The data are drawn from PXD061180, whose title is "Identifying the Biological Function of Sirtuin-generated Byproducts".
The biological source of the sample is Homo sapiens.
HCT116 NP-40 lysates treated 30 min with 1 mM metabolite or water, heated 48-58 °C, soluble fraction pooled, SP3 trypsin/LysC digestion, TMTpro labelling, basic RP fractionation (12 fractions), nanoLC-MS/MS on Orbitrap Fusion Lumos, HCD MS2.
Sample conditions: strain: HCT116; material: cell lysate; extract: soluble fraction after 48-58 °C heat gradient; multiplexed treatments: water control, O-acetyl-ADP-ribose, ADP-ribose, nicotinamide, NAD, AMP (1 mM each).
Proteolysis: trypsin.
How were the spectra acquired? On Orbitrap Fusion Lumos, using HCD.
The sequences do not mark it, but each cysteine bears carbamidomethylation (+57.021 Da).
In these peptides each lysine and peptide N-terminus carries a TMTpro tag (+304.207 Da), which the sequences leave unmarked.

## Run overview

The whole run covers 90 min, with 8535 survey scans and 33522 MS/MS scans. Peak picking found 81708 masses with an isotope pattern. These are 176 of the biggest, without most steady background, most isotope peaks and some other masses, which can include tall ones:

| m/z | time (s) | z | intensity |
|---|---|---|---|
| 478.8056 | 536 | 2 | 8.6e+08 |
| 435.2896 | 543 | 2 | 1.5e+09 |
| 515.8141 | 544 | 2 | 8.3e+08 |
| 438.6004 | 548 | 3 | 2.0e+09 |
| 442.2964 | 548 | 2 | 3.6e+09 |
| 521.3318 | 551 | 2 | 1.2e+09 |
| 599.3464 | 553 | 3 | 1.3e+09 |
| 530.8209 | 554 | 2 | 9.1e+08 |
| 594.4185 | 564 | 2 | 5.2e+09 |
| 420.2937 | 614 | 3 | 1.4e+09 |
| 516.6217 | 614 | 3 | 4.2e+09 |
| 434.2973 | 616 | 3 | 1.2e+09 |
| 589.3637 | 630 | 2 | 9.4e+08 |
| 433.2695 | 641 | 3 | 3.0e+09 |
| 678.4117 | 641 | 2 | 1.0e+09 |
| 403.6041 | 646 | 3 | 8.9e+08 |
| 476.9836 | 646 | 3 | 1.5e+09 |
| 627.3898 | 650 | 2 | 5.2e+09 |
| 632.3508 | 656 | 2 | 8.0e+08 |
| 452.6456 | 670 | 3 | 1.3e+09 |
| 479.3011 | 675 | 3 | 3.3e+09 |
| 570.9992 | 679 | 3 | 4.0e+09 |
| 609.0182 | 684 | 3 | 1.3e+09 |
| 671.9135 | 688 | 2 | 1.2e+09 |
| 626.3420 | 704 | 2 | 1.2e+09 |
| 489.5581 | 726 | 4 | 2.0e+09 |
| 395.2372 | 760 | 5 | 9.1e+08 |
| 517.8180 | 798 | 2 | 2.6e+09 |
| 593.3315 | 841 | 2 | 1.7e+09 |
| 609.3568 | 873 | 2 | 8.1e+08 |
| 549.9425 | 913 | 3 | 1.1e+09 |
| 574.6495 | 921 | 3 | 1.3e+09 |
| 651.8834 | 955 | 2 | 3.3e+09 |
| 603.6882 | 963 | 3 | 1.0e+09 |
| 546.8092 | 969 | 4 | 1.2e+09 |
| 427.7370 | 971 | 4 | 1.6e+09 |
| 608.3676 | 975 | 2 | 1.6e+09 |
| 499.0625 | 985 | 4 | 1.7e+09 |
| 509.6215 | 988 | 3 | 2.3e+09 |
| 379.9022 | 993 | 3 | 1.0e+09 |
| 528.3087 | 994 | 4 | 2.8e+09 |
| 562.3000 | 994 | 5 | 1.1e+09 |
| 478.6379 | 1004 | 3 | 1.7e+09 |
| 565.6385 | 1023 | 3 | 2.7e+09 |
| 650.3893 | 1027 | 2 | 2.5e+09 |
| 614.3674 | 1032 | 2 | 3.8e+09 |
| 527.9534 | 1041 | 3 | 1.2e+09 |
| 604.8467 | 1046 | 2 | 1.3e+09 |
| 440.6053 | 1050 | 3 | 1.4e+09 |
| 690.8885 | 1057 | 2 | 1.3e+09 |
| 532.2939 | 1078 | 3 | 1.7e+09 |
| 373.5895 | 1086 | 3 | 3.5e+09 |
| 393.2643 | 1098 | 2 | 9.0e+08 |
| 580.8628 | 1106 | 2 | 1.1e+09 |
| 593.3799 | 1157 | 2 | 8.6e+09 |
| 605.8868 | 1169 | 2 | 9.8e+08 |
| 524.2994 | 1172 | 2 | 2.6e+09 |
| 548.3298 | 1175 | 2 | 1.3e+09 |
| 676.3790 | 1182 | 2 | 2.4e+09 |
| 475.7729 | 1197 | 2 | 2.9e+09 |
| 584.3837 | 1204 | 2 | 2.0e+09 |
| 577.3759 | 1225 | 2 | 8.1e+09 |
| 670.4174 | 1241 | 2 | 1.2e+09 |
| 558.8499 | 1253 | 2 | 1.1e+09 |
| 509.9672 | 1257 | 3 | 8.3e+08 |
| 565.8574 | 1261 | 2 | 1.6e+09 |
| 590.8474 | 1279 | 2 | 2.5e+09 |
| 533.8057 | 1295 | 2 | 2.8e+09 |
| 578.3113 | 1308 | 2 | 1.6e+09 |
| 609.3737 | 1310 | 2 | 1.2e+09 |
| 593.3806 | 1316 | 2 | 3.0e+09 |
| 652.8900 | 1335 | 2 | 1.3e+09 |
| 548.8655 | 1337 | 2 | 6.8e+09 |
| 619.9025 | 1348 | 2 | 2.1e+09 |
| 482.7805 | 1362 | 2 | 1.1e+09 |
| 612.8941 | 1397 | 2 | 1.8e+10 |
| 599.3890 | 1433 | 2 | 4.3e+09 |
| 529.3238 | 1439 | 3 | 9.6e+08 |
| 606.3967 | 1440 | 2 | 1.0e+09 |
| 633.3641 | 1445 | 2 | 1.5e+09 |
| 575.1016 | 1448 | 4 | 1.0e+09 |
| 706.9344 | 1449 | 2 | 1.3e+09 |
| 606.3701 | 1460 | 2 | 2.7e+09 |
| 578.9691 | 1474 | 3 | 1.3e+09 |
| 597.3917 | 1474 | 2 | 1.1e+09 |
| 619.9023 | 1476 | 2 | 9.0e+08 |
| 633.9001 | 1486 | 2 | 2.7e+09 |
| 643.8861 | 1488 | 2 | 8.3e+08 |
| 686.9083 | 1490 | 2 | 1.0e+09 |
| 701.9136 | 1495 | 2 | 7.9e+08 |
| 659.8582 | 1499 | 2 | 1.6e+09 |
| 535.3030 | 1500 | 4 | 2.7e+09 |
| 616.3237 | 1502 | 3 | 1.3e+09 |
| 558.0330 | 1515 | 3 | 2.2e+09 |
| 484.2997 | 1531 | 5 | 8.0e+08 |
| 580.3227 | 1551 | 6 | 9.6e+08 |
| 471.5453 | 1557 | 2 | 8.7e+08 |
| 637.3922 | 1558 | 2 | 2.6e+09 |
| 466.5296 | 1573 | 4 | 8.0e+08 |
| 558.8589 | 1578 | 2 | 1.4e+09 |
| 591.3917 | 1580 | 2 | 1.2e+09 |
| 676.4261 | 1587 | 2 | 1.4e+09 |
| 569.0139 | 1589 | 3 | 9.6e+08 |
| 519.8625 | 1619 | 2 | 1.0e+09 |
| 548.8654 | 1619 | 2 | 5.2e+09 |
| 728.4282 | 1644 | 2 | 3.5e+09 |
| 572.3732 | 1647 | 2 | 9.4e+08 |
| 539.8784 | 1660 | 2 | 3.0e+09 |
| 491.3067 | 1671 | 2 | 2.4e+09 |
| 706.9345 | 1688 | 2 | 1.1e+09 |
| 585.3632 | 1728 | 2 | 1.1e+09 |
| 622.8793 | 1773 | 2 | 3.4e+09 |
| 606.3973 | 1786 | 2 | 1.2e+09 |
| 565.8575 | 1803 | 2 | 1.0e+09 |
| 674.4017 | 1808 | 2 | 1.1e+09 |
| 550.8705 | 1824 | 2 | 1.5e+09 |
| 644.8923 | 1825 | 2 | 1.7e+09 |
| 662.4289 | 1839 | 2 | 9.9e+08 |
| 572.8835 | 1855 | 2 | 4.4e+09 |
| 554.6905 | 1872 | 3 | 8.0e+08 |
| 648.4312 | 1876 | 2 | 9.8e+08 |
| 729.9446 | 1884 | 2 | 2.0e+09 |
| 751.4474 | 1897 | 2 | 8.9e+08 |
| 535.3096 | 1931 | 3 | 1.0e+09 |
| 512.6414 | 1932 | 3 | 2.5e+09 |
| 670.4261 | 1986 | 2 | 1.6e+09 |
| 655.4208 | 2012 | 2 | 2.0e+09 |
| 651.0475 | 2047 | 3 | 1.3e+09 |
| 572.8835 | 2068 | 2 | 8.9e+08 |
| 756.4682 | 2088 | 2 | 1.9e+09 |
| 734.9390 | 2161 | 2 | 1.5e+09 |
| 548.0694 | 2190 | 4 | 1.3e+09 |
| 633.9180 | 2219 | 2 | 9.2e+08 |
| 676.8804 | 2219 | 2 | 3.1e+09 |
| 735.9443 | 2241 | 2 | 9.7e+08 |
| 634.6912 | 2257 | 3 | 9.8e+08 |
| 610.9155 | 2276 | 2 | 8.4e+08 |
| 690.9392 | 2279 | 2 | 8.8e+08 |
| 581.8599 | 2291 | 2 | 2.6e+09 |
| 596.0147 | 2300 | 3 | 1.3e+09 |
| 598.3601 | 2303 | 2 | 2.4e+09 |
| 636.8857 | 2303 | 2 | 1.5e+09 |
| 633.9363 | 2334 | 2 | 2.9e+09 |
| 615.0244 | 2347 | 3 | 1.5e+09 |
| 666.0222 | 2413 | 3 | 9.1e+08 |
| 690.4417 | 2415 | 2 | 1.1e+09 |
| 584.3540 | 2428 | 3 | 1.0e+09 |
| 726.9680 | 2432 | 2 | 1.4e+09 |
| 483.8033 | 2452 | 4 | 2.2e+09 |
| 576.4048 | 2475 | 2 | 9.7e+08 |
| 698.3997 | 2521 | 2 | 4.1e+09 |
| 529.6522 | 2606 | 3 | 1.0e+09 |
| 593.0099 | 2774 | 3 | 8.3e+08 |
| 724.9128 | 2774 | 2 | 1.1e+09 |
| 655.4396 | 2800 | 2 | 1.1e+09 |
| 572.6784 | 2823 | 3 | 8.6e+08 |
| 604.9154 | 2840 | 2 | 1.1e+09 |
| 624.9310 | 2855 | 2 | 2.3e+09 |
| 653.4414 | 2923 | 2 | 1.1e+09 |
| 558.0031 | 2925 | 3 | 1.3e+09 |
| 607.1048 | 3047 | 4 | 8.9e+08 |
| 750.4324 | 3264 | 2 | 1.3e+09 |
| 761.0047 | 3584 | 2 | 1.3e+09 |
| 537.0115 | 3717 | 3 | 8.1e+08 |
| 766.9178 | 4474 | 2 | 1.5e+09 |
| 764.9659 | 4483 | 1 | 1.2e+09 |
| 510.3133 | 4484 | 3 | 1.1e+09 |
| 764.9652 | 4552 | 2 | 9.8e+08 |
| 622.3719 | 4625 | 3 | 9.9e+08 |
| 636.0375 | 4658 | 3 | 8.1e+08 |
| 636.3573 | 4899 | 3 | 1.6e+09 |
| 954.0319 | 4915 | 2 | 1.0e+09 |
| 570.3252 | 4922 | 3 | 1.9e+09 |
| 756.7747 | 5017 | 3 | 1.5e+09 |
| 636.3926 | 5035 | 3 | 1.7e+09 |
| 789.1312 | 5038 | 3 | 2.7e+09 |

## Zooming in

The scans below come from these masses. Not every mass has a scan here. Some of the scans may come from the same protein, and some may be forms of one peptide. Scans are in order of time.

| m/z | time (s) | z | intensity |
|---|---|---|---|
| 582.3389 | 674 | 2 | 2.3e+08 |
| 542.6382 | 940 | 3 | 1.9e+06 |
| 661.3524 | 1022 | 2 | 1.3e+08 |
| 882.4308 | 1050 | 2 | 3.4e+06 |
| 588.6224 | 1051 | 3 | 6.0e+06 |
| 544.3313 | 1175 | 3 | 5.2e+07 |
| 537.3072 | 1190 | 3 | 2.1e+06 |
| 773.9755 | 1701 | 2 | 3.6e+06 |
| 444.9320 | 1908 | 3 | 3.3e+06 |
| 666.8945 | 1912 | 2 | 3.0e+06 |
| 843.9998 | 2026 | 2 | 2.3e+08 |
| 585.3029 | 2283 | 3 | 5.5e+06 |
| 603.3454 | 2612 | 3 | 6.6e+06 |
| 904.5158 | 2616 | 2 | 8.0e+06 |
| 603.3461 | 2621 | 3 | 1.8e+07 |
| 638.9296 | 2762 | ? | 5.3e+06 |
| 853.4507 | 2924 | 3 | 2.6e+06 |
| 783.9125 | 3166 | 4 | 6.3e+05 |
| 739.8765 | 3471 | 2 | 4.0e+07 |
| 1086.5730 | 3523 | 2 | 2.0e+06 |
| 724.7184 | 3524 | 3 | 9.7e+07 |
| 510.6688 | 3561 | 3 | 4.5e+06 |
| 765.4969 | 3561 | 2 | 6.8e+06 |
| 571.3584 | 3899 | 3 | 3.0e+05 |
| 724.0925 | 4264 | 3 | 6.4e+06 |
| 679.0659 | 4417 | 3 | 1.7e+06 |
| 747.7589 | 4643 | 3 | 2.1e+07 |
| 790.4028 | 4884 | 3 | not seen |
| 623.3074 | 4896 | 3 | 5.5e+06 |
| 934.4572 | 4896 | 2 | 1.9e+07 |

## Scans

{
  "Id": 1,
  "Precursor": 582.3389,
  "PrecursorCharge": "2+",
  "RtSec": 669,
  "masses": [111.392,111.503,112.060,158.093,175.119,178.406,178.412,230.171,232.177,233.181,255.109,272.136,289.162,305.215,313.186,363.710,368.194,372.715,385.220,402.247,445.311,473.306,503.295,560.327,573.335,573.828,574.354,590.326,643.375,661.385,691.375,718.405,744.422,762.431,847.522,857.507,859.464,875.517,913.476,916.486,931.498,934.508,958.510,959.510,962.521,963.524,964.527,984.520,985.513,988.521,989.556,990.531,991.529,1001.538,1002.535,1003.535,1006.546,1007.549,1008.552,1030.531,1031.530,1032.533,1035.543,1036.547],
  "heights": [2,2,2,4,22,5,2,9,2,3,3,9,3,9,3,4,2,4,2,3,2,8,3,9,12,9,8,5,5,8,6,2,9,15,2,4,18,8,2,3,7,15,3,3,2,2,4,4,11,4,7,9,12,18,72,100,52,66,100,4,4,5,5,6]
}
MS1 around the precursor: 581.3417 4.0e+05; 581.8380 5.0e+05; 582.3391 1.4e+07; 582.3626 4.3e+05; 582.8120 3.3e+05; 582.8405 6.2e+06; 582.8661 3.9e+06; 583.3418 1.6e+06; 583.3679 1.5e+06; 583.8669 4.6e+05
Putative peptide: PATSTLNR
Confidence: very strong
Source protein: Eukaryotic translation initiation factor 4 gamma 1 (EIF4G1, Q04637)
Explained peaks: 175.119 is y1 +R | 289.162 is y2 +N | 402.247 is y3 +L | 503.295 is y4 +T | 590.326 is y5 +S | 691.375 is y6 +T | 473.306 is b2 +PA | 574.354 is b3 +T | 661.385 is b4 +S | 762.431 is b5 +T | 875.517 is b6 +L | 989.556 is b7 +N | 158.093 is y1-NH3 | 272.136 is y2-NH3 | 385.220 is y3-NH3 | 643.375 is b4-H2O | 744.422 is b5-H2O | 857.507 is b6-H2O | 445.311 is a2 | 847.522 is a6 | 573.335 is precursor-H2O^2+ | 573.828 is precursor-NH3^2+ | 305.215 is whole tag

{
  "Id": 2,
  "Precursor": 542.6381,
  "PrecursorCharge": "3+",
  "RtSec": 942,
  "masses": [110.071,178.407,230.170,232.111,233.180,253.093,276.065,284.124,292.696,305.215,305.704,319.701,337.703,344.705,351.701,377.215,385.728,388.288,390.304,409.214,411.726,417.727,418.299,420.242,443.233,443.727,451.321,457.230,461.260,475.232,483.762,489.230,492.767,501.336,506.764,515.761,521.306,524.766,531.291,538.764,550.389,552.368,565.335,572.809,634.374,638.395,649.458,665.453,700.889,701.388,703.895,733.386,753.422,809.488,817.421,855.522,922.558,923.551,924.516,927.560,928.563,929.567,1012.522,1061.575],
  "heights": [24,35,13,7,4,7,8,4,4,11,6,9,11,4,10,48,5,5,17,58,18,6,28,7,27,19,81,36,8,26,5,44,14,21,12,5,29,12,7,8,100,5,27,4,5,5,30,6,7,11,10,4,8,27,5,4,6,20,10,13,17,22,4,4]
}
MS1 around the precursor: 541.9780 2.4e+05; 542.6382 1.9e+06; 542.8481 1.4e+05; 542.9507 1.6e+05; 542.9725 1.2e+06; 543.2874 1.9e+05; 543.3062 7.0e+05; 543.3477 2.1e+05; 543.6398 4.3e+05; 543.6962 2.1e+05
Putative peptide: IM[+15.9949]HDCVVK
Confidence: very strong
Source protein: Eukaryotic translation initiation factor 4 gamma 1 (EIF4G1, Q04637) (or a close relative)
Explained peaks: 451.321 is y1 +K | 550.389 is y2 +V | 649.458 is y3 +V | 809.488 is y4 +C | 924.516 is y5 +D | 1061.575 is y6 +H | 531.291 is y6^2+ | 418.299 is b1 +I | 565.335 is b2 +M[+15.9949] | 351.701 is b3^2+ +H | 817.421 is b4 +D | 409.214 is b4^2+ | 489.230 is b5^2+ +C | 538.764 is b6^2+ +V | 501.336 is b2-CH4SO | 638.395 is b3-CH4SO | 753.422 is b4-CH4SO | 1012.522 is b6-CH4SO | 390.304 is a1 | 521.306 is precursor-CH4SO^3+ | 253.093 is HD internal | 276.065 is DC internal | 110.071 is imm(H) | 305.215 is whole tag

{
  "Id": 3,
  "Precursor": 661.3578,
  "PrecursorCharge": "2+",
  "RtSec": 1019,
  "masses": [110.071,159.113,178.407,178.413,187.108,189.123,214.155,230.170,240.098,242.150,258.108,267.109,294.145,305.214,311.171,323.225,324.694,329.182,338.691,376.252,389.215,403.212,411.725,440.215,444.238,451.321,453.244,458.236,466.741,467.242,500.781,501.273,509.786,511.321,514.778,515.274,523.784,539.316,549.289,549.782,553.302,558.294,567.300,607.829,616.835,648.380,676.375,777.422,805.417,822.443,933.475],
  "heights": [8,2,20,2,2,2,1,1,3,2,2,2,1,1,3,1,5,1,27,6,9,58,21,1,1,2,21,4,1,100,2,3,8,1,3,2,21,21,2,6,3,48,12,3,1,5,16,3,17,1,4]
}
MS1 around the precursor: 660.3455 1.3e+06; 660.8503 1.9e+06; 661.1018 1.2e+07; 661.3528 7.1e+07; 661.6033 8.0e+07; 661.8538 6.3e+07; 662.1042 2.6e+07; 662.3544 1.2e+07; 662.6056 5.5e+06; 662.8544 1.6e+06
Putative peptide: AYHEQLSVA
Confidence: very strong
Source protein: Tubulin alpha-1A chain (TUBA1A, Q71U36) (or a close relative)
Explained peaks: 189.123 is y2 +VA | 376.252 is b1 +A | 539.316 is b2 +Y | 676.375 is b3 +H | 805.417 is b4 +E | 403.212 is b4^2+ | 933.475 is b5 +Q | 467.242 is b5^2+ | 523.784 is b6^2+ +L | 567.300 is b7^2+ +S | 616.835 is b8^2+ +V | 458.236 is b5-H2O^2+ | 514.778 is b6-H2O^2+ | 515.274 is b6-NH3^2+ | 558.294 is b7-H2O^2+ | 607.829 is b8-H2O^2+ | 511.321 is a2 | 648.380 is a3 | 777.422 is a4 | 159.113 is SV-CO internal | 187.108 is SV internal | 214.155 is QL-CO internal | 240.098 is EQ-H2O internal | 242.150 is QL internal | 258.108 is EQ internal | 267.109 is HE internal | 311.171 is QLS-H2O internal | 329.182 is QLS internal | 110.071 is imm(H) | 305.214 is whole tag

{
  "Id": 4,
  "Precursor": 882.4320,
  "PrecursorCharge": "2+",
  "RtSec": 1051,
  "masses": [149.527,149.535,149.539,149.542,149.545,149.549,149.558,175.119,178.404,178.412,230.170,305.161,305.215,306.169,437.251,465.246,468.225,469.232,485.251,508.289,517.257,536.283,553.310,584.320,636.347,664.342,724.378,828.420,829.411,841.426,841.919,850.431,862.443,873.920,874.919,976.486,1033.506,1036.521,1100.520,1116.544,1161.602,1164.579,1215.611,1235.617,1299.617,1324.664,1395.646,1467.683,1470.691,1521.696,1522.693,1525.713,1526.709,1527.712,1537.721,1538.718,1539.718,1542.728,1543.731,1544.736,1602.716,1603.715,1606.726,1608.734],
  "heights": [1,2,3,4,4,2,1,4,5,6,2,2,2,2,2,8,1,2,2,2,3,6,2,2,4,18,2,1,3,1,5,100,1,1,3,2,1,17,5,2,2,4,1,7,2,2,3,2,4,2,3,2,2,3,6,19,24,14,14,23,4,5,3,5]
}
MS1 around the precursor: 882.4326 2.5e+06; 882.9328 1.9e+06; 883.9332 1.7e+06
Putative peptide: CAQPTNGM[+15.9949]VYFR
Confidence: very strong
Source protein: Presequence protease, mitochondrial (PITRM1, Q5JRX3)
Explained peaks: 175.119 is y1 +R | 485.251 is y3 +YF | 584.320 is y4 +V | 1100.520 is y9 | 1299.617 is y11 +AQ | 465.246 is b1 +C | 536.283 is b2 +A | 664.342 is b3 +Q | 862.443 is b5 +PT | 976.486 is b6 +N | 1033.506 is b7 +G | 305.161 is y2-NH3 | 468.225 is y3-NH3 | 724.378 is y6-CH4SO | 1036.521 is y9-CH4SO | 1164.579 is y10-CH4SO | 1235.617 is y11-CH4SO | 1116.544 is b8-CH4SO | 1215.611 is b9-CH4SO | 437.251 is a1 | 508.289 is a2 | 636.347 is a3 | 850.431 is precursor-CH4SO^2+ | 873.920 is precursor-NH3^2+ | 305.215 is whole tag

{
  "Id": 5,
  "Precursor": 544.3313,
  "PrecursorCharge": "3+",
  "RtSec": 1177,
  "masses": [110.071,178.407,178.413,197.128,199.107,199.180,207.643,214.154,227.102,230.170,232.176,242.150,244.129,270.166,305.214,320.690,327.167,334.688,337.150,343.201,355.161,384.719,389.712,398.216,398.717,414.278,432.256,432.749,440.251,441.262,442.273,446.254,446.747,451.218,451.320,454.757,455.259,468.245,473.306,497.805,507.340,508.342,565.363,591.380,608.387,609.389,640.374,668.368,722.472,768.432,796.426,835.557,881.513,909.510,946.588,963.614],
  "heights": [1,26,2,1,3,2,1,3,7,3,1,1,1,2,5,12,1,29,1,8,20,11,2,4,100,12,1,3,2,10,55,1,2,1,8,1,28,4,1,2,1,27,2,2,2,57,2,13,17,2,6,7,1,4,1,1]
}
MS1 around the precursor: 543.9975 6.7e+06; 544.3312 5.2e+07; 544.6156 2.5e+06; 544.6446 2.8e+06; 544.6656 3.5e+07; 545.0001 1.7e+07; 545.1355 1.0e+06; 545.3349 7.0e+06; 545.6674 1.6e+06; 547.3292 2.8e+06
Putative peptide: HPEQLITGK
Confidence: very strong
Source protein: Tubulin alpha-1A chain (TUBA1A, Q71U36) (or a close relative)
Explained peaks: 451.320 is y1 +K | 508.342 is y2 +G | 609.389 is y3 +T | 722.472 is y4 +I | 835.557 is y5 +L | 963.614 is y6 +Q | 442.273 is b1 +H | 270.166 is b2^2+ +P | 668.368 is b3 +E | 334.688 is b3^2+ | 796.426 is b4 +Q | 398.717 is b4^2+ | 909.510 is b5 +L | 455.259 is b5^2+ | 591.380 is y3-H2O | 946.588 is y6-NH3 | 473.306 is y6-H2O^2+ | 389.712 is b4-H2O^2+ | 446.254 is b5-H2O^2+ | 446.747 is b5-NH3^2+ | 414.278 is a1 | 640.374 is a3 | 768.432 is a4 | 881.513 is a5 | 199.107 is PE-CO internal | 214.154 is QL-CO internal | 227.102 is PE internal | 242.150 is QL internal | 337.150 is PEQ-H2O internal | 355.161 is PEQ internal | 468.245 is PEQL internal | 110.071 is imm(H) | 305.214 is whole tag

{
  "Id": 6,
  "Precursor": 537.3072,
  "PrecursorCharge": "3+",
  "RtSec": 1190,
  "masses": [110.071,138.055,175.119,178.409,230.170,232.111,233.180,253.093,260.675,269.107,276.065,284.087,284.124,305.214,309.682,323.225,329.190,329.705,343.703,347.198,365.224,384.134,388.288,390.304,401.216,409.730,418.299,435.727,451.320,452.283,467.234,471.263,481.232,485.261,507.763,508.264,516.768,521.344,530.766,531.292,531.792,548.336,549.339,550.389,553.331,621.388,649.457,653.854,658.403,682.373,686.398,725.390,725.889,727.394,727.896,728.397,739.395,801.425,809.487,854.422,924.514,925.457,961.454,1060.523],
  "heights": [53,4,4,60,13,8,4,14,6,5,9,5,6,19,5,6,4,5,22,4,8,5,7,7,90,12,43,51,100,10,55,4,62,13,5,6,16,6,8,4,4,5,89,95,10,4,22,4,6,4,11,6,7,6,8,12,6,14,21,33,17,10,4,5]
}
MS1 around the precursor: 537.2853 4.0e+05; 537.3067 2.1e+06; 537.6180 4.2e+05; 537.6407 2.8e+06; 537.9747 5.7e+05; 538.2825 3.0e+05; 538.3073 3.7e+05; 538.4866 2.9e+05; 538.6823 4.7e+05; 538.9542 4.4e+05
Relative to scan 2, this peptide measures about 15.99 Da lighter. Recurring here: scan 2's b1, y1, y2, y3, y4, y5 and y6^2+. Moved by the same mass, divided by the ion's charge: scan 2's b2 to 549.339, b3^2+ to 343.703, b4 to 801.425, b4^2+ to 401.216, b5^2+ to 481.232.
Putative peptide: IMHDCVVK
Confidence: very strong
Source protein: Eukaryotic translation initiation factor 4 gamma 1 (EIF4G1, Q04637) (or a close relative)
Explained peaks: 451.320 is y1 +K | 550.389 is y2 +V | 649.457 is y3 +V | 809.487 is y4 +C | 924.514 is y5 +D | 531.292 is y6^2+ +H | 418.299 is b1 +I | 549.339 is b2 +M | 686.398 is b3 +H | 343.703 is b3^2+ | 801.425 is b4 +D | 401.216 is b4^2+ | 961.454 is b5 +C | 481.232 is b5^2+ | 1060.523 is b6 +V | 530.766 is b6^2+ | 390.304 is a1 | 521.344 is a2 | 658.403 is a3 | 253.093 is HD internal | 269.107 is MH internal | 276.065 is DC internal | 384.134 is MHD internal | 110.071 is imm(H) | 305.214 is whole tag | 531.792 is y6^2+ isotope

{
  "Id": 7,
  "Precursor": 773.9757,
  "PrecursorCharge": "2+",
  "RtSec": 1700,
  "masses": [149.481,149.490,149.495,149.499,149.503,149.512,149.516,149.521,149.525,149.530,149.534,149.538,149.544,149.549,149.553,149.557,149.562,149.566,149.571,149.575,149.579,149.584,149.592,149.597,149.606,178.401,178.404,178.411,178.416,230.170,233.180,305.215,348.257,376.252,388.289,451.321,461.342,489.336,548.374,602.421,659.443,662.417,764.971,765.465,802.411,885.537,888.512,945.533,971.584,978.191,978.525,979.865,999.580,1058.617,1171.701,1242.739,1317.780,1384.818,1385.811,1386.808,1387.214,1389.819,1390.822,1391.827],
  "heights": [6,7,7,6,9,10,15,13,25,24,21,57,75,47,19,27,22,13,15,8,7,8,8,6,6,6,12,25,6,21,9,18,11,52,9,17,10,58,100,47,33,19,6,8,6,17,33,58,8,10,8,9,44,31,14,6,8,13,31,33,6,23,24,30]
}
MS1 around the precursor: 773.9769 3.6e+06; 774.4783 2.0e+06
Putative peptide: AILGPENPK
Confidence: very strong
Source protein: Presequence protease, mitochondrial (PITRM1, Q5JRX3)
Explained peaks: 451.321 is y1 +K | 548.374 is y2 +P | 662.417 is y3 +N | 888.512 is y5 +PE | 945.533 is y6 +G | 1058.617 is y7 +L | 1171.701 is y8 +I | 376.252 is b1 +A | 489.336 is b2 +I | 602.421 is b3 +L | 659.443 is b4 +G | 885.537 is b6 +PE | 999.580 is b7 +N | 348.257 is a1 | 461.342 is a2 | 971.584 is a7 | 764.971 is precursor-H2O^2+ | 765.465 is precursor-NH3^2+ | 305.215 is whole tag

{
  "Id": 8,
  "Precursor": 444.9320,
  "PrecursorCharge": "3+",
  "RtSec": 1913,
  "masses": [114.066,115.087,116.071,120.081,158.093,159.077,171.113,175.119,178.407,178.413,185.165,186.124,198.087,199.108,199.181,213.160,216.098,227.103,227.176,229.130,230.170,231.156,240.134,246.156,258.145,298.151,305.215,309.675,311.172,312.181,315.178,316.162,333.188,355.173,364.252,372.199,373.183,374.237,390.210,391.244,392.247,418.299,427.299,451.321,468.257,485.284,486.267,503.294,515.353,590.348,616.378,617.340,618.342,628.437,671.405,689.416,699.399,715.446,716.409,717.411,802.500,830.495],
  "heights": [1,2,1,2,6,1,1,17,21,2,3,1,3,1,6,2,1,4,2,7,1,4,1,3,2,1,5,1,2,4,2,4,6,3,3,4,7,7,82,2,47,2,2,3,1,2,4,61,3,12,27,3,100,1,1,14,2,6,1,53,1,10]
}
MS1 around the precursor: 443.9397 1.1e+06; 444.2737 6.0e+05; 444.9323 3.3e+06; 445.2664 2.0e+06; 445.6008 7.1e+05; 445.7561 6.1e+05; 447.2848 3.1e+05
Putative peptide: SPEVLLGSAR
Confidence: very strong
Source protein: Cyclin-dependent kinase 1 (CDK1, P06493)
Explained peaks: 175.119 is y1 +R | 246.156 is y2 +A | 333.188 is y3 +S | 390.210 is y4 +G | 503.294 is y5 +L | 616.378 is y6 +L | 715.446 is y7 +V | 392.247 is b1 +S | 618.342 is b3 +PE | 717.411 is b4 +V | 830.495 is b5 +L | 158.093 is y1-NH3 | 229.130 is y2-NH3 | 315.178 is y3-H2O | 316.162 is y3-NH3 | 372.199 is y4-H2O | 373.183 is y4-NH3 | 485.284 is y5-H2O | 486.267 is y5-NH3 | 699.399 is b4-H2O | 364.252 is a1 | 590.348 is a3 | 689.416 is a4 | 802.500 is a5 | 159.077 is SA internal | 171.113 is LG internal | 185.165 is VL-CO internal | 198.087 is GSA-H2O internal | 199.108 is PE-CO internal | 199.181 is LL-CO internal | 213.160 is VL internal | 216.098 is GSA internal | 227.103 is PE internal | 227.176 is LL internal | 240.134 is LGS-H2O internal | 258.145 is LGS internal | 305.215 is whole tag

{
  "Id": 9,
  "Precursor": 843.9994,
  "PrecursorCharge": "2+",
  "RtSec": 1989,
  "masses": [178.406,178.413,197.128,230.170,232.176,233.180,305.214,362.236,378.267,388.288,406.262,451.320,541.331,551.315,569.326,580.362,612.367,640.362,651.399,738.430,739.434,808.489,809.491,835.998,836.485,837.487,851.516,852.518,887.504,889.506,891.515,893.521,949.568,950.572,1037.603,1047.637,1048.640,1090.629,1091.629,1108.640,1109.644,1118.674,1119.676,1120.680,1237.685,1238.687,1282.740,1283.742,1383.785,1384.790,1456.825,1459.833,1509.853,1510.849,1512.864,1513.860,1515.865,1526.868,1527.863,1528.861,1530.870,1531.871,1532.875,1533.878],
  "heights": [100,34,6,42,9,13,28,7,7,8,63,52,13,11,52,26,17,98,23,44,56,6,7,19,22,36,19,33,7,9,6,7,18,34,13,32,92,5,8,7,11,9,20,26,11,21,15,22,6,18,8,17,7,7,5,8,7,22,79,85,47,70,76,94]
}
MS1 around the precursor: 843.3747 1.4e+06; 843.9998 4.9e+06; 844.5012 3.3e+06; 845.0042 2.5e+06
Putative peptide: TYAPVISAEK
Confidence: very strong
Source protein: Tubulin alpha-1A chain (TUBA1A, Q71U36) (or a close relative)
Explained peaks: 451.320 is y1 +K | 580.362 is y2 +E | 651.399 is y3 +A | 738.430 is y4 +S | 851.516 is y5 +I | 1047.637 is y7 +PV | 1118.674 is y8 +A | 406.262 is b1 +T | 569.326 is b2 +Y | 640.362 is b3 +A | 836.485 is b5 +PV | 949.568 is b6 +I | 551.315 is b2-H2O | 378.267 is a1 | 541.331 is a2 | 612.367 is a3 | 808.489 is a5 | 305.214 is whole tag

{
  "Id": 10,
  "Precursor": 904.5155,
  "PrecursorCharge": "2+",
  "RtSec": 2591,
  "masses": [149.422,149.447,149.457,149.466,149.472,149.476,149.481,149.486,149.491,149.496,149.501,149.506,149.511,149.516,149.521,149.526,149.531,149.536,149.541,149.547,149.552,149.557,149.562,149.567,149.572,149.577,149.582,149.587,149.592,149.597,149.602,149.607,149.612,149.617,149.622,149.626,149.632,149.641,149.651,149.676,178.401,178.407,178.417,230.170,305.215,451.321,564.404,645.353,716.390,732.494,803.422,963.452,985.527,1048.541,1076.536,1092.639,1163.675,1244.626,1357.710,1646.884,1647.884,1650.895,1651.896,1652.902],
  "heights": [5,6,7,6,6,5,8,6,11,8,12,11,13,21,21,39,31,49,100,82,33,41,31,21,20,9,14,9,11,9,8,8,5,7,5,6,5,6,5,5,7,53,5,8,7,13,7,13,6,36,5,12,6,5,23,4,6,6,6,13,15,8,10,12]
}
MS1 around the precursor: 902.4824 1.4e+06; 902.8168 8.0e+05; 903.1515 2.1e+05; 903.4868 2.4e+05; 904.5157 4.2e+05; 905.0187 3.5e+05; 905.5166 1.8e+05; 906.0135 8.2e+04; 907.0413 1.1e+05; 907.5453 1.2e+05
Putative peptide: PQDASCLPALK
Confidence: strong
Source protein: Presequence protease, mitochondrial (PITRM1, Q5JRX3)
Explained peaks: 451.321 is y1 +K | 564.404 is y2 +L | 732.494 is y4 +PA | 1092.639 is y7 +SCL | 1163.675 is y8 +A | 645.353 is b3 +PQD | 716.390 is b4 +A | 803.422 is b5 +S | 963.452 is b6 +C | 1076.536 is b7 +L | 1244.626 is b9 +PA | 1357.710 is b10 +L | 1048.541 is a7 | 305.215 is whole tag

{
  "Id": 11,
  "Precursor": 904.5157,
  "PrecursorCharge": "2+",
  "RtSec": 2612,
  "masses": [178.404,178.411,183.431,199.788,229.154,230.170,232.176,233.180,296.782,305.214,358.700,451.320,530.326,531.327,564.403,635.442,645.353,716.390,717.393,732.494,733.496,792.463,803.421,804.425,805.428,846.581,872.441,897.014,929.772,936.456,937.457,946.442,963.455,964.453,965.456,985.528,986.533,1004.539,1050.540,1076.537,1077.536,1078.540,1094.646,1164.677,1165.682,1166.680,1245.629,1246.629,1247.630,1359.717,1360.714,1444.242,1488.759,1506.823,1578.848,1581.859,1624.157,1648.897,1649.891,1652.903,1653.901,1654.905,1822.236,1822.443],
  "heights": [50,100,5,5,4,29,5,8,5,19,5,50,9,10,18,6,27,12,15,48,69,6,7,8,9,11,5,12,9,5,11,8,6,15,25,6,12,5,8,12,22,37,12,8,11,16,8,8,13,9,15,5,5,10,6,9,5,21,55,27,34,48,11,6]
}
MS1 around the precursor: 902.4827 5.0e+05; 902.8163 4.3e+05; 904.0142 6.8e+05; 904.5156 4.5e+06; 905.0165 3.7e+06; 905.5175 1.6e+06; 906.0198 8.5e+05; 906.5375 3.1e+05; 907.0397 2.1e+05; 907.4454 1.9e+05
The same precursor as scan 10 and at about the same time. The peaks in common include scan 10's b3, b4, b5, b6, b7, y1, y2 and y4.
Putative peptide: PQDASCLPALK
Confidence: very strong
Source protein: Presequence protease, mitochondrial (PITRM1, Q5JRX3)
Explained peaks: 451.320 is y1 +K | 564.403 is y2 +L | 635.442 is y3 +A | 732.494 is y4 +P | 530.326 is b2 +PQ | 645.353 is b3 +D | 716.390 is b4 +A | 803.421 is b5 +S | 963.455 is b6 +C | 1076.537 is b7 +L | 305.214 is whole tag

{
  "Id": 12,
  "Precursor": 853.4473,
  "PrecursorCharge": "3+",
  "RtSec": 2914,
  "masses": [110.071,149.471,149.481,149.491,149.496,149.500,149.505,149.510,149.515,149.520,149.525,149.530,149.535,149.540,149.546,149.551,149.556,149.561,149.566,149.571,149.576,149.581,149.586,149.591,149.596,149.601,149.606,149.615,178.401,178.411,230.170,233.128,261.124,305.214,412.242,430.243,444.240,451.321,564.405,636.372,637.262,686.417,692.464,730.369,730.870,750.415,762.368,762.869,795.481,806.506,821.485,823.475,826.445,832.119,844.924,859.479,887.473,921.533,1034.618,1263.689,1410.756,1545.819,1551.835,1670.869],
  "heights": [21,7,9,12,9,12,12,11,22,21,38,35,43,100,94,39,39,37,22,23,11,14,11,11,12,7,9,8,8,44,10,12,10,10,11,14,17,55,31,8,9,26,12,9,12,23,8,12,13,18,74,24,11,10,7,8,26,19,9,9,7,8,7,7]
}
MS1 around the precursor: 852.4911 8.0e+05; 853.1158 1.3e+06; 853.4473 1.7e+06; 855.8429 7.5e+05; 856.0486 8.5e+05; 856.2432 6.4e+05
Putative peptide: M[+15.9949]ALNHPYFNDLDNQIK picked at isotope +1
Confidence: strong
Source protein: Cyclin-dependent kinase 1 (CDK1, P06493)
Explained peaks: 451.321 is y1 +K | 564.405 is y2 +I | 692.464 is y3 +Q | 806.506 is y4 +N | 921.533 is y5 +D | 1034.618 is y6 +L | 1263.689 is y8 +ND | 1410.756 is y9 +F | 1670.869 is y11 +PY | 636.372 is b3 +M[+15.9949]AL | 750.415 is b4 +N | 887.473 is b5 +H | 444.240 is b5^2+ | 762.368 is b10^2+ | 686.417 is b4-CH4SO | 823.475 is b5-CH4SO | 859.479 is a5 | 637.262 is PYFND internal | 110.071 is imm(H) | 305.214 is whole tag | 762.869 is b10^2+ isotope

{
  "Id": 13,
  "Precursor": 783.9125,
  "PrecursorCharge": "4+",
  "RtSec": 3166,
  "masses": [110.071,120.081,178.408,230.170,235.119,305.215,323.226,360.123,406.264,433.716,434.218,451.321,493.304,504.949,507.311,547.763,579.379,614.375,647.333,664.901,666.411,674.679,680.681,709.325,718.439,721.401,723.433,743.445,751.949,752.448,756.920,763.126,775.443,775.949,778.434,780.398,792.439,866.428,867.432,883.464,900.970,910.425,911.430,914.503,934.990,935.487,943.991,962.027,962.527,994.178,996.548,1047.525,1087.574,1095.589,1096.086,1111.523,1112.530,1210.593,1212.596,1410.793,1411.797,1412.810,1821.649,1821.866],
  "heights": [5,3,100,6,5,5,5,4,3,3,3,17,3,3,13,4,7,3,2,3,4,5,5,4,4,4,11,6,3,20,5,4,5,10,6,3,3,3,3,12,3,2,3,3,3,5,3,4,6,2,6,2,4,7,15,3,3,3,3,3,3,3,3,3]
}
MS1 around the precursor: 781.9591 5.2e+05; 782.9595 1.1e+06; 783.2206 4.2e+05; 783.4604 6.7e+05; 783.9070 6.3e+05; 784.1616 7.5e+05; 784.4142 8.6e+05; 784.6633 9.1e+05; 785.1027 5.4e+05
Putative peptide: TTPM[+15.9949]DSTGVPHILEHTVLCGSQK
Confidence: very strong
Source protein: Presequence protease, mitochondrial (PITRM1, Q5JRX3)
Explained peaks: 451.321 is y1 +K | 579.379 is y2 +Q | 666.411 is y3 +S | 723.433 is y4 +G | 883.464 is y5 +C | 996.548 is y6 +L | 962.027 is y14^2+ | 406.264 is b1 +T | 507.311 is b2 +T | 866.428 is b5 +PM[+15.9949]D | 1111.523 is b8 +STG | 1210.593 is b9 +V | 1047.525 is b8-CH4SO | 360.123 is PM[+15.9949]D internal | 110.071 is imm(H) | 305.215 is whole tag | 867.432 is b5 isotope | 962.527 is y14^2+ isotope | 1112.530 is b8 isotope

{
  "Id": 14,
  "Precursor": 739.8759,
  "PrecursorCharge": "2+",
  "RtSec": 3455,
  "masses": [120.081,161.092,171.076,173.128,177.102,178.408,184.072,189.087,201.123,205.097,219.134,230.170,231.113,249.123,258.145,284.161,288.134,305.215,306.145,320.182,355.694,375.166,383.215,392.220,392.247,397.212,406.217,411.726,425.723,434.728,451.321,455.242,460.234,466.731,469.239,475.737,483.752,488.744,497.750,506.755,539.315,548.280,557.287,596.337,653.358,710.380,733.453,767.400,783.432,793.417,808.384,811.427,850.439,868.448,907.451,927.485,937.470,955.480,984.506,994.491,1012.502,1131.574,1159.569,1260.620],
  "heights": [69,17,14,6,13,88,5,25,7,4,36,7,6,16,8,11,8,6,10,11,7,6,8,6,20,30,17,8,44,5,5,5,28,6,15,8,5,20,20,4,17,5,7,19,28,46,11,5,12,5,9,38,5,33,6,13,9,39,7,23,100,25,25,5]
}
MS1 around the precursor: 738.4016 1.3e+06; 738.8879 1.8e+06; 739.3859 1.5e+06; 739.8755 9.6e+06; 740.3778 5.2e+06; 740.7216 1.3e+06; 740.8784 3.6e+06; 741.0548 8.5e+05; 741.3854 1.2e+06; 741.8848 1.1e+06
Putative peptide: SFGGGTGSGFTSL
Confidence: very strong
Source protein: Tubulin alpha-1A chain (TUBA1A, Q71U36) (or a close relative)
Explained peaks: 219.134 is y2 +SL | 320.182 is y3 +T | 392.247 is b1 +S | 539.315 is b2 +F | 596.337 is b3 +G | 653.358 is b4 +G | 710.380 is b5 +G | 811.427 is b6 +T | 868.448 is b7 +G | 955.480 is b8 +S | 1012.502 is b9 +G | 1159.569 is b10 +F | 1260.620 is b11 +T | 201.123 is y2-H2O | 808.384 is y9-H2O | 793.417 is b6-H2O | 850.439 is b7-H2O | 937.470 is b8-H2O | 994.491 is b9-H2O | 783.432 is a6 | 927.485 is a8 | 984.506 is a9 | 1131.574 is a10 | 161.092 is TS-CO internal | 171.076 is TS-H2O internal | 177.102 is FG-CO internal | 189.087 is TS internal | 205.097 is FG internal | 231.113 is FT-H2O internal | 249.123 is FT internal | 288.134 is GFT-H2O internal | 306.145 is GFT internal | 120.081 is imm(F) | 305.215 is whole tag

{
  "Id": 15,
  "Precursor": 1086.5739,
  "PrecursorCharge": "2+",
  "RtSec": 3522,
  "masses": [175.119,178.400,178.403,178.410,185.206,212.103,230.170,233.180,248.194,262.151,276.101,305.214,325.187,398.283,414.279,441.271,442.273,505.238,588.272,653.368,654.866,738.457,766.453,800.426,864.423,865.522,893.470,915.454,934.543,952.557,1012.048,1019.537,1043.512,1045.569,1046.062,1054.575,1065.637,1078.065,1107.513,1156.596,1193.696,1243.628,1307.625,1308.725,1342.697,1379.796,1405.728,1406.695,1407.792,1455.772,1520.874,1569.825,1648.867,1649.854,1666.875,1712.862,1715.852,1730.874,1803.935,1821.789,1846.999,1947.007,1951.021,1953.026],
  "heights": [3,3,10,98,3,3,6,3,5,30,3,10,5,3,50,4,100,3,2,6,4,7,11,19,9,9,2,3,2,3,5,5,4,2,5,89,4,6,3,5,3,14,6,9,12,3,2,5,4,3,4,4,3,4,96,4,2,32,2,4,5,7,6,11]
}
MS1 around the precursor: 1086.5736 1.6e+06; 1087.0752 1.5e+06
Putative peptide: HPNIVSLQDVLM[+15.9949]QDSR
Confidence: very strong
Source protein: Cyclin-dependent kinase 1 (CDK1, P06493)
Explained peaks: 175.119 is y1 +R | 262.151 is y2 +S | 505.238 is y4 +QD | 864.423 is y7 +VLM[+15.9949] | 1107.513 is y9 +QD | 1307.625 is y11 +SL | 1406.695 is y12 +V | 1730.874 is y15 +PNI | 442.273 is b1 +H | 653.368 is b3 +PN | 766.453 is b4 +I | 865.522 is b5 +V | 952.557 is b6 +S | 1065.637 is b7 +L | 1193.696 is b8 +Q | 1308.725 is b9 +D | 654.866 is b9^2+ | 1407.792 is b10 +V | 1520.874 is b11 +L | 588.272 is y5-CH4SO | 800.426 is y7-CH4SO | 915.454 is y8-CH4SO | 1043.512 is y9-CH4SO | 1156.596 is y10-CH4SO | 1243.628 is y11-CH4SO | 1342.697 is y12-CH4SO | 1455.772 is y13-CH4SO | 1569.825 is y14-CH4SO | 1666.875 is y15-CH4SO | 1712.862 is y15-H2O | 934.543 is b6-H2O | 1846.999 is b14-CH4SO | 414.279 is a1 | 738.457 is a4 | 1379.796 is a10 | 1054.575 is precursor-CH4SO^2+ | 1078.065 is precursor-NH3^2+ | 325.187 is PNI internal | 305.214 is whole tag

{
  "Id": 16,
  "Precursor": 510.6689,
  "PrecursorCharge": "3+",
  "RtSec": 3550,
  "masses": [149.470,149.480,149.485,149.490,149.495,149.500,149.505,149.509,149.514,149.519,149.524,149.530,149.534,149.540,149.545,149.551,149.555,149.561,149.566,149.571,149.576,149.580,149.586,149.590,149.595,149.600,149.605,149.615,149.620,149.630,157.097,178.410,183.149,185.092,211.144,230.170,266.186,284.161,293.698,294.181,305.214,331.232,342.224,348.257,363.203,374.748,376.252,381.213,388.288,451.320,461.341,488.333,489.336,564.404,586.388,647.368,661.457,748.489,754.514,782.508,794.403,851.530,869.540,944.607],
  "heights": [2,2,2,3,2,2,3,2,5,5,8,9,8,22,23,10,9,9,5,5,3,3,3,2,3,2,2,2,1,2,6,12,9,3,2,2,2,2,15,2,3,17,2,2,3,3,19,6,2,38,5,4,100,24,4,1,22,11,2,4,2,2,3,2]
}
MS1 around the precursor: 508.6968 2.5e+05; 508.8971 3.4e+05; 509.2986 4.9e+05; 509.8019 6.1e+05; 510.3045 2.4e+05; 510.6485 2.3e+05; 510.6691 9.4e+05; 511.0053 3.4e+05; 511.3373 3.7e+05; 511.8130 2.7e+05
Putative peptide: ALPPVSPLK
Confidence: very strong
Source protein: Eukaryotic translation initiation factor 4 gamma 1 (EIF4G1, Q04637)
Explained peaks: 451.320 is y1 +K | 564.404 is y2 +L | 661.457 is y3 +P | 331.232 is y3^2+ | 748.489 is y4 +S | 374.748 is y4^2+ | 944.607 is y6 +PV | 376.252 is b1 +A | 489.336 is b2 +L | 586.388 is b3 +P | 782.508 is b5 +PV | 869.540 is b6 +S | 851.530 is b6-H2O | 348.257 is a1 | 461.341 is a2 | 754.514 is a5 | 157.097 is SP-CO internal | 183.149 is LP-CO internal | 185.092 is SP internal | 211.144 is LP internal | 284.161 is PVS internal | 294.181 is PPV internal | 381.213 is PPVS internal | 305.214 is whole tag

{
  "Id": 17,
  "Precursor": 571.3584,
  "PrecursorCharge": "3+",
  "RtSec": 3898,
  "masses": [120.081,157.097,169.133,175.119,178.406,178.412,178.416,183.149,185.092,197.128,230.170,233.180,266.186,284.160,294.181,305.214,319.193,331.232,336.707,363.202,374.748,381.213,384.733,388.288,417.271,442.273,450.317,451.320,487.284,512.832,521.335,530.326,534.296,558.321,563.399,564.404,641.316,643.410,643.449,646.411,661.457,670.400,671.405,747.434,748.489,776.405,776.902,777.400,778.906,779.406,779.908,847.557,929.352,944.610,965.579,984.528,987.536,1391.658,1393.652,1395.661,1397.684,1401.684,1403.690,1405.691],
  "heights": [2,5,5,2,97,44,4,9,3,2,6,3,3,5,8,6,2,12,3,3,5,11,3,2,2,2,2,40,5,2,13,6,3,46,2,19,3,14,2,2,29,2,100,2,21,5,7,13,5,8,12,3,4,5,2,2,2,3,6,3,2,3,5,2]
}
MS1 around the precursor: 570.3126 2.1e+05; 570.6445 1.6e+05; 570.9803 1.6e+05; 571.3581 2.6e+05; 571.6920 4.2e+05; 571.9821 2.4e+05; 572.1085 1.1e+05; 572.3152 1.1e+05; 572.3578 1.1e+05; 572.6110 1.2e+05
Relative to scan 16, the neutral mass is about 182.07 Da heavier. The peaks in common include scan 16's y1, y2, y3, y3^2+, y4, y4^2+ and y6. Shifted by that mass: that scan's b1 to 558.321 (b3 here), b2 to 671.405 (b4 here).
Putative peptide: E[-18.0106]AALPPVSPLK
Confidence: strong
Source protein: Eukaryotic translation initiation factor 4 gamma 1 (EIF4G1, Q04637)
Explained peaks: 451.320 is y1 +K | 564.404 is y2 +L | 661.457 is y3 +P | 331.232 is y3^2+ | 748.489 is y4 +S | 374.748 is y4^2+ | 847.557 is y5 +V | 944.610 is y6 +P | 521.335 is y7^2+ +P | 487.284 is b2 +E[-18.0106]A | 558.321 is b3 +A | 671.405 is b4 +L | 643.449 is y3-H2O | 530.326 is a3 | 643.410 is a4 | 157.097 is SP-CO internal | 169.133 is PV-CO internal | 185.092 is SP internal | 197.128 is PV internal | 284.160 is PVS internal | 294.181 is PPV internal | 381.213 is PPVS internal | 305.214 is whole tag

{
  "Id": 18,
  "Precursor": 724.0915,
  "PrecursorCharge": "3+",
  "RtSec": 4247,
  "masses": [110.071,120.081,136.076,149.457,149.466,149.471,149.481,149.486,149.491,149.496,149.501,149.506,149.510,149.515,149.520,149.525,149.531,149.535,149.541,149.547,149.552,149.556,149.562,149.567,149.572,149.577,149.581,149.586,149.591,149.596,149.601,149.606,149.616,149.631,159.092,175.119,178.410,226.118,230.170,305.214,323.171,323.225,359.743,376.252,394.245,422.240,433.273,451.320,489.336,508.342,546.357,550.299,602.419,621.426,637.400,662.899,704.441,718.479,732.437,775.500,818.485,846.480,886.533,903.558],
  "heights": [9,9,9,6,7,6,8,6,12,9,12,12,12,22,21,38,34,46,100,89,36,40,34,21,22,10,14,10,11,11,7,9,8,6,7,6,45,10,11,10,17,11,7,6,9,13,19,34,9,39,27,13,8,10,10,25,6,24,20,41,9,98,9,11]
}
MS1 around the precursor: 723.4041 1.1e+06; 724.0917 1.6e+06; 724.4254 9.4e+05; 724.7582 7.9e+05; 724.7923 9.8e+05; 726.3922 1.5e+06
Putative peptide: QLWNPPQVQGPLGK
Confidence: very strong
Source protein: Nonsense-mediated mRNA decay factor SMG7 (SMG7, Q92540)
Explained peaks: 451.320 is y1 +K | 508.342 is y2 +G | 621.426 is y3 +L | 718.479 is y4 +P | 359.743 is y4^2+ | 775.500 is y5 +G | 903.558 is y6 +Q | 662.899 is y10^2+ | 433.273 is b1 +Q | 546.357 is b2 +L | 732.437 is b3 +W | 846.480 is b4 +N | 886.533 is y6-NH3 | 704.441 is a3 | 818.485 is a4 | 323.171 is PPQ internal | 422.240 is PPQV internal | 550.299 is PPQVQ internal | 159.092 is imm(W) | 305.214 is whole tag

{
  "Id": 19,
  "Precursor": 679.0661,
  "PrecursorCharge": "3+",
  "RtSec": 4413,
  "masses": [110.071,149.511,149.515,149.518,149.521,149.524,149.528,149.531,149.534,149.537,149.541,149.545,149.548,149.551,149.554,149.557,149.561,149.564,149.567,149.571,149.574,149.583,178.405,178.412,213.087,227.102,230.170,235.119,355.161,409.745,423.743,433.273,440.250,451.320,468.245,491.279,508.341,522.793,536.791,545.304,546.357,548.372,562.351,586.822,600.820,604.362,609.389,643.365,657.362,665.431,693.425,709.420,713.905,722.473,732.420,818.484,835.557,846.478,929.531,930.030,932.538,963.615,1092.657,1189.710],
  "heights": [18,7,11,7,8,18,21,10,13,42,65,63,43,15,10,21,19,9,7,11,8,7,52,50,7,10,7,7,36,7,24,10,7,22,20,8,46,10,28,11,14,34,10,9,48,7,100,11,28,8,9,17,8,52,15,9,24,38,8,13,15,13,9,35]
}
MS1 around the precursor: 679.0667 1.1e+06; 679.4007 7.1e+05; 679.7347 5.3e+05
Compared with scan 5, this peptide measures about 404.20 Da heavier. Shared peaks include scan 5's y1, y2, y3, y4, y5 and y6. Moved by the same mass, divided by the ion's charge: scan 5's b1 to 846.478 (b4 here), b3^2+ to 536.791 (b6^2+ here), b4^2+ to 600.820 (b7^2+ here), b5^2+ to 657.362 (b8^2+ here).
Putative peptide: QLFH[+15.9949]PEQLITGK
Confidence: moderate
Source protein: Tubulin alpha-1A chain (TUBA1A, Q71U36) (or a close relative), if the peptide is right
Explained peaks: 451.320 is y1 +K | 508.341 is y2 +G | 609.389 is y3 +T | 722.473 is y4 +I | 835.557 is y5 +L | 963.615 is y6 +Q | 1092.657 is y7 +E | 1189.710 is y8 +P | 433.273 is b1 +Q | 546.357 is b2 +L | 693.425 is b3 +F | 846.478 is b4 +H[+15.9949] | 423.743 is b4^2+ | 536.791 is b6^2+ +PE | 600.820 is b7^2+ +Q | 657.362 is b8^2+ +L | 713.905 is b9^2+ +I | 665.431 is a3 | 818.484 is a4 | 227.102 is PE internal | 355.161 is PEQ internal | 468.245 is PEQL internal | 110.071 is imm(H)

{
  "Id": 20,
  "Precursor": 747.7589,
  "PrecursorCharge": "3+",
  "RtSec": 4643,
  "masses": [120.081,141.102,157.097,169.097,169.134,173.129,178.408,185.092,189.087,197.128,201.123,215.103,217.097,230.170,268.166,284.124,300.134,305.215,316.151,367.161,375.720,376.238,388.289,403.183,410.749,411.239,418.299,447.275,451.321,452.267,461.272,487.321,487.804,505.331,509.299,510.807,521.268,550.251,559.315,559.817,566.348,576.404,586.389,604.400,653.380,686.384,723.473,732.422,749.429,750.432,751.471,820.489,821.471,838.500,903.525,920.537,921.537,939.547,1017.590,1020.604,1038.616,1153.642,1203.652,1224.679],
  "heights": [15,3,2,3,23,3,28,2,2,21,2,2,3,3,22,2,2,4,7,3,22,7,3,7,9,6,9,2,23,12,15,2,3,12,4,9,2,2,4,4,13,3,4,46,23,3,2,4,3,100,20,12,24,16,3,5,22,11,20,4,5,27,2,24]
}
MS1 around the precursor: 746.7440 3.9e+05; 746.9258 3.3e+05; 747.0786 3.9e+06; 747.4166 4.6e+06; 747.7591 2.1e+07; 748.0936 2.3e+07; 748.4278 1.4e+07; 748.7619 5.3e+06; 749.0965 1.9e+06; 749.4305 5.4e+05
Putative peptide: LSVFSTVDAPVAPSDK
Confidence: very strong
Source protein: Presequence protease, mitochondrial (PITRM1, Q5JRX3)
Explained peaks: 451.321 is y1 +K | 566.348 is y2 +D | 653.380 is y3 +S | 750.432 is y4 +P | 375.720 is y4^2+ | 821.471 is y5 +A | 411.239 is y5^2+ | 920.537 is y6 +V | 1017.590 is y7 +P | 509.299 is y7^2+ | 1203.652 is y9 +DA | 418.299 is b1 +L | 505.331 is b2 +S | 604.400 is b3 +V | 751.471 is b4 +F | 838.500 is b5 +S | 939.547 is b6 +T | 1038.616 is b7 +V | 1153.642 is b8 +D | 1224.679 is b9 +A | 732.422 is y4-H2O | 487.321 is b2-H2O | 586.389 is b3-H2O | 820.489 is b5-H2O | 921.537 is b6-H2O | 1020.604 is b7-H2O | 576.404 is a3 | 723.473 is a4 | 141.102 is AP-CO internal | 157.097 is PS-CO internal | 169.097 is AP internal | 169.134 is PV-CO internal | 173.129 is TV-CO internal | 185.092 is PS internal | 189.087 is ST internal | 197.128 is PV internal | 201.123 is TV internal | 215.103 is VD internal | 268.166 is APV internal | 284.124 is DAP internal | 316.151 is TVD internal | 403.183 is STVD internal | 120.081 is imm(F) | 305.215 is whole tag

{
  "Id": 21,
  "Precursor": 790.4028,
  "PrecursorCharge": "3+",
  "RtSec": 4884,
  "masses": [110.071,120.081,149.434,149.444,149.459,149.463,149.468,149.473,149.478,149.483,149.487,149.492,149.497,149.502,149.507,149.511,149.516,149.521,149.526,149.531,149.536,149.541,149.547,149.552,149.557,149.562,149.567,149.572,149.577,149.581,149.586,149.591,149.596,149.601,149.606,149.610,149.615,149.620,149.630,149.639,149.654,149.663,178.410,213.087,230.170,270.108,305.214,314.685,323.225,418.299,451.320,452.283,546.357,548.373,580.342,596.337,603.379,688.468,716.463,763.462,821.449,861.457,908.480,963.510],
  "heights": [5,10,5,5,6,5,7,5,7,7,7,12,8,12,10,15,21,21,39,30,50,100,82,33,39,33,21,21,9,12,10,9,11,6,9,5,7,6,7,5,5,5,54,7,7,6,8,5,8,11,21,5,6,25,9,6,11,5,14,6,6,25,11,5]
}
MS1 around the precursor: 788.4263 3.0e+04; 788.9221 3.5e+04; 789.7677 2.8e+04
Putative peptide: LQGIN[+0.9840]CGPDFTPSFANLGR
Confidence: very weak
Source protein: Eukaryotic translation initiation factor 4 gamma 1 (EIF4G1, Q04637), if the peptide is right
Explained peaks: 861.457 is y8 | 418.299 is b1 +L | 546.357 is b2 +Q | 603.379 is b3 +G | 716.463 is b4 +I | 688.468 is a4 | 120.081 is imm(F) | 305.214 is whole tag

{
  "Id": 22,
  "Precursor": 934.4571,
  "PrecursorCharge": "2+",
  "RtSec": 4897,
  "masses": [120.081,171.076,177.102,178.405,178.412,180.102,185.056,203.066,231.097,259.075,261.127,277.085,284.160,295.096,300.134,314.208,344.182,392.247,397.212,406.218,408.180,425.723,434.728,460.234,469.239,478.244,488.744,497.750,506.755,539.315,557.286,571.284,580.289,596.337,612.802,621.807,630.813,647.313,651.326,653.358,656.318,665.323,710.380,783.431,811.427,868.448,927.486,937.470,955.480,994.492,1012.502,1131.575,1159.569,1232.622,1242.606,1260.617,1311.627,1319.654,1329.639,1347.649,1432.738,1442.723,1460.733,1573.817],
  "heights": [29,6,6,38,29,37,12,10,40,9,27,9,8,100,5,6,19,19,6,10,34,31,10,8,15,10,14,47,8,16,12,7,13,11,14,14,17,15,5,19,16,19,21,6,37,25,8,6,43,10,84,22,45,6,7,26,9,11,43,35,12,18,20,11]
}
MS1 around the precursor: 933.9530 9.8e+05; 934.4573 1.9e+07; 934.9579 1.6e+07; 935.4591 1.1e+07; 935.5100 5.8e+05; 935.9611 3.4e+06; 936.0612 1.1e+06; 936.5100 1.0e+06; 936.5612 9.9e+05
Relative to scan 14, the neutral mass is about 389.16 Da heavier. Shared peaks include scan 14's b4, b5, b6, b7, b8, b9, b10 and b11.
Putative peptide: SFGGGTGSGFTSLLM[+15.9949]E
Confidence: very strong
Source protein: Tubulin alpha-1A chain (TUBA1A, Q71U36) (or a close relative)
Explained peaks: 295.096 is y2 +M[+15.9949]E | 408.180 is y3 +L | 392.247 is b1 +S | 539.315 is b2 +F | 596.337 is b3 +G | 653.358 is b4 +G | 710.380 is b5 +G | 811.427 is b6 +T | 868.448 is b7 +G | 955.480 is b8 +S | 1012.502 is b9 +G | 1159.569 is b10 +F | 1260.617 is b11 +T | 1347.649 is b12 +S | 1460.733 is b13 +L | 1573.817 is b14 +L | 231.097 is y2-CH4SO | 277.085 is y2-H2O | 344.182 is y3-CH4SO | 937.470 is b8-H2O | 994.492 is b9-H2O | 1242.606 is b11-H2O | 1329.639 is b12-H2O | 1442.723 is b13-H2O | 783.431 is a6 | 927.486 is a8 | 1131.575 is a10 | 1232.622 is a11 | 1319.654 is a12 | 1432.738 is a13 | 261.127 is LM[+15.9949] internal | 314.208 is SLL internal | 120.081 is imm(F)

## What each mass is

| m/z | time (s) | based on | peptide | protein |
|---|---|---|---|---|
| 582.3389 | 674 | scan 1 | PATSTLNR | EIF4G1 |
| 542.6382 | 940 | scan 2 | IM[+15.9949]HDCVVK | EIF4G1 (or a close relative) |
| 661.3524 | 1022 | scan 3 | AYHEQLSVA | TUBA1A (or a close relative) |
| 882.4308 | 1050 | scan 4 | CAQPTNGM[+15.9949]VYFR | PITRM1 |
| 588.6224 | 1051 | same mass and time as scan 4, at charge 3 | CAQPTNGM[+15.9949]VYFR | PITRM1 |
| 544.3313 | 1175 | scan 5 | HPEQLITGK | TUBA1A (or a close relative) |
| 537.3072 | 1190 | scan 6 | IMHDCVVK | EIF4G1 (or a close relative) |
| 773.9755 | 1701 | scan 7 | AILGPENPK | PITRM1 |
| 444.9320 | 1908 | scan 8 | SPEVLLGSAR | CDK1 |
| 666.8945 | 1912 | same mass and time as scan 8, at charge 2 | SPEVLLGSAR | CDK1 |
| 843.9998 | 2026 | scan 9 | TYAPVISAEK | TUBA1A (or a close relative) |
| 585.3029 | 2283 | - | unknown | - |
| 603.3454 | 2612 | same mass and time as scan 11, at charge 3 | PQDASCLPALK | PITRM1 |
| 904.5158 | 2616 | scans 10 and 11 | PQDASCLPALK | PITRM1 |
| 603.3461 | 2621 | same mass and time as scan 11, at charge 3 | PQDASCLPALK | PITRM1 |
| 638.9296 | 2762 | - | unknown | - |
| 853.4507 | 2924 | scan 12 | M[+15.9949]ALNHPYFNDLDNQIK picked at isotope +1 | CDK1 |
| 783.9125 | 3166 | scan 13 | TTPM[+15.9949]DSTGVPHILEHTVLCGSQK | PITRM1 |
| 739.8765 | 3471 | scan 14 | SFGGGTGSGFTSL | TUBA1A (or a close relative) |
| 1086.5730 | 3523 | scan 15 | HPNIVSLQDVLM[+15.9949]QDSR | CDK1 |
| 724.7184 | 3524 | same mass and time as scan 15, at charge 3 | HPNIVSLQDVLM[+15.9949]QDSR | CDK1 |
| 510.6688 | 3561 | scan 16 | ALPPVSPLK | EIF4G1 |
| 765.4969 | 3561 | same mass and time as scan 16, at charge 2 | ALPPVSPLK | EIF4G1 |
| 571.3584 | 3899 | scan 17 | E[-18.0106]AALPPVSPLK | EIF4G1 |
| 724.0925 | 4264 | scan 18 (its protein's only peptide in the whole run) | QLWNPPQVQGPLGK | SMG7 (rests on one peptide) |
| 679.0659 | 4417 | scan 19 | QLFH[+15.9949]PEQLITGK (uncertain) | TUBA1A (or a close relative), if the peptide is right |
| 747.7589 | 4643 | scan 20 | LSVFSTVDAPVAPSDK | PITRM1 |
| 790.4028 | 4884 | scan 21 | LQGIN[+0.9840]CGPDFTPSFANLGR (only a guess) | EIF4G1, if the peptide is right |
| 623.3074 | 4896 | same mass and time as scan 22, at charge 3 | SFGGGTGSGFTSLLM[+15.9949]E | TUBA1A (or a close relative) |
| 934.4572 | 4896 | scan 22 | SFGGGTGSGFTSLLM[+15.9949]E | TUBA1A (or a close relative) |

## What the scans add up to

- Scans 1, 2, 6, 16 and 17: 4 peptides of Eukaryotic translation initiation factor 4 gamma 1 (EIF4G1, Q04637). These scans cover residues 915-922, 1115-1122 and 1224-1234 of its 1599 residues. 1 of the peptides could also come from a close relative. Scan 21 may belong here too.
- Scans 3, 5, 9, 14 and 22: 5 peptides of Tubulin alpha-1A chain (TUBA1A, Q71U36). These scans cover residues 88-96, 140-155 and 271-289 of its 451 residues. Each could also come from a close relative. Scan 19 may belong here too.
- Scans 4, 7, 10, 11, 13 and 20: 5 peptides of Presequence protease, mitochondrial (PITRM1, Q5JRX3). These scans cover residues 94-116, 551-561, 588-599, 957-972 and 1019-1027 of its 1037 residues.
- Scans 8, 12 and 15: 3 peptides of Cyclin-dependent kinase 1 (CDK1, P06493). These scans cover residues 60-75, 171-180 and 280-295 of its 297 residues.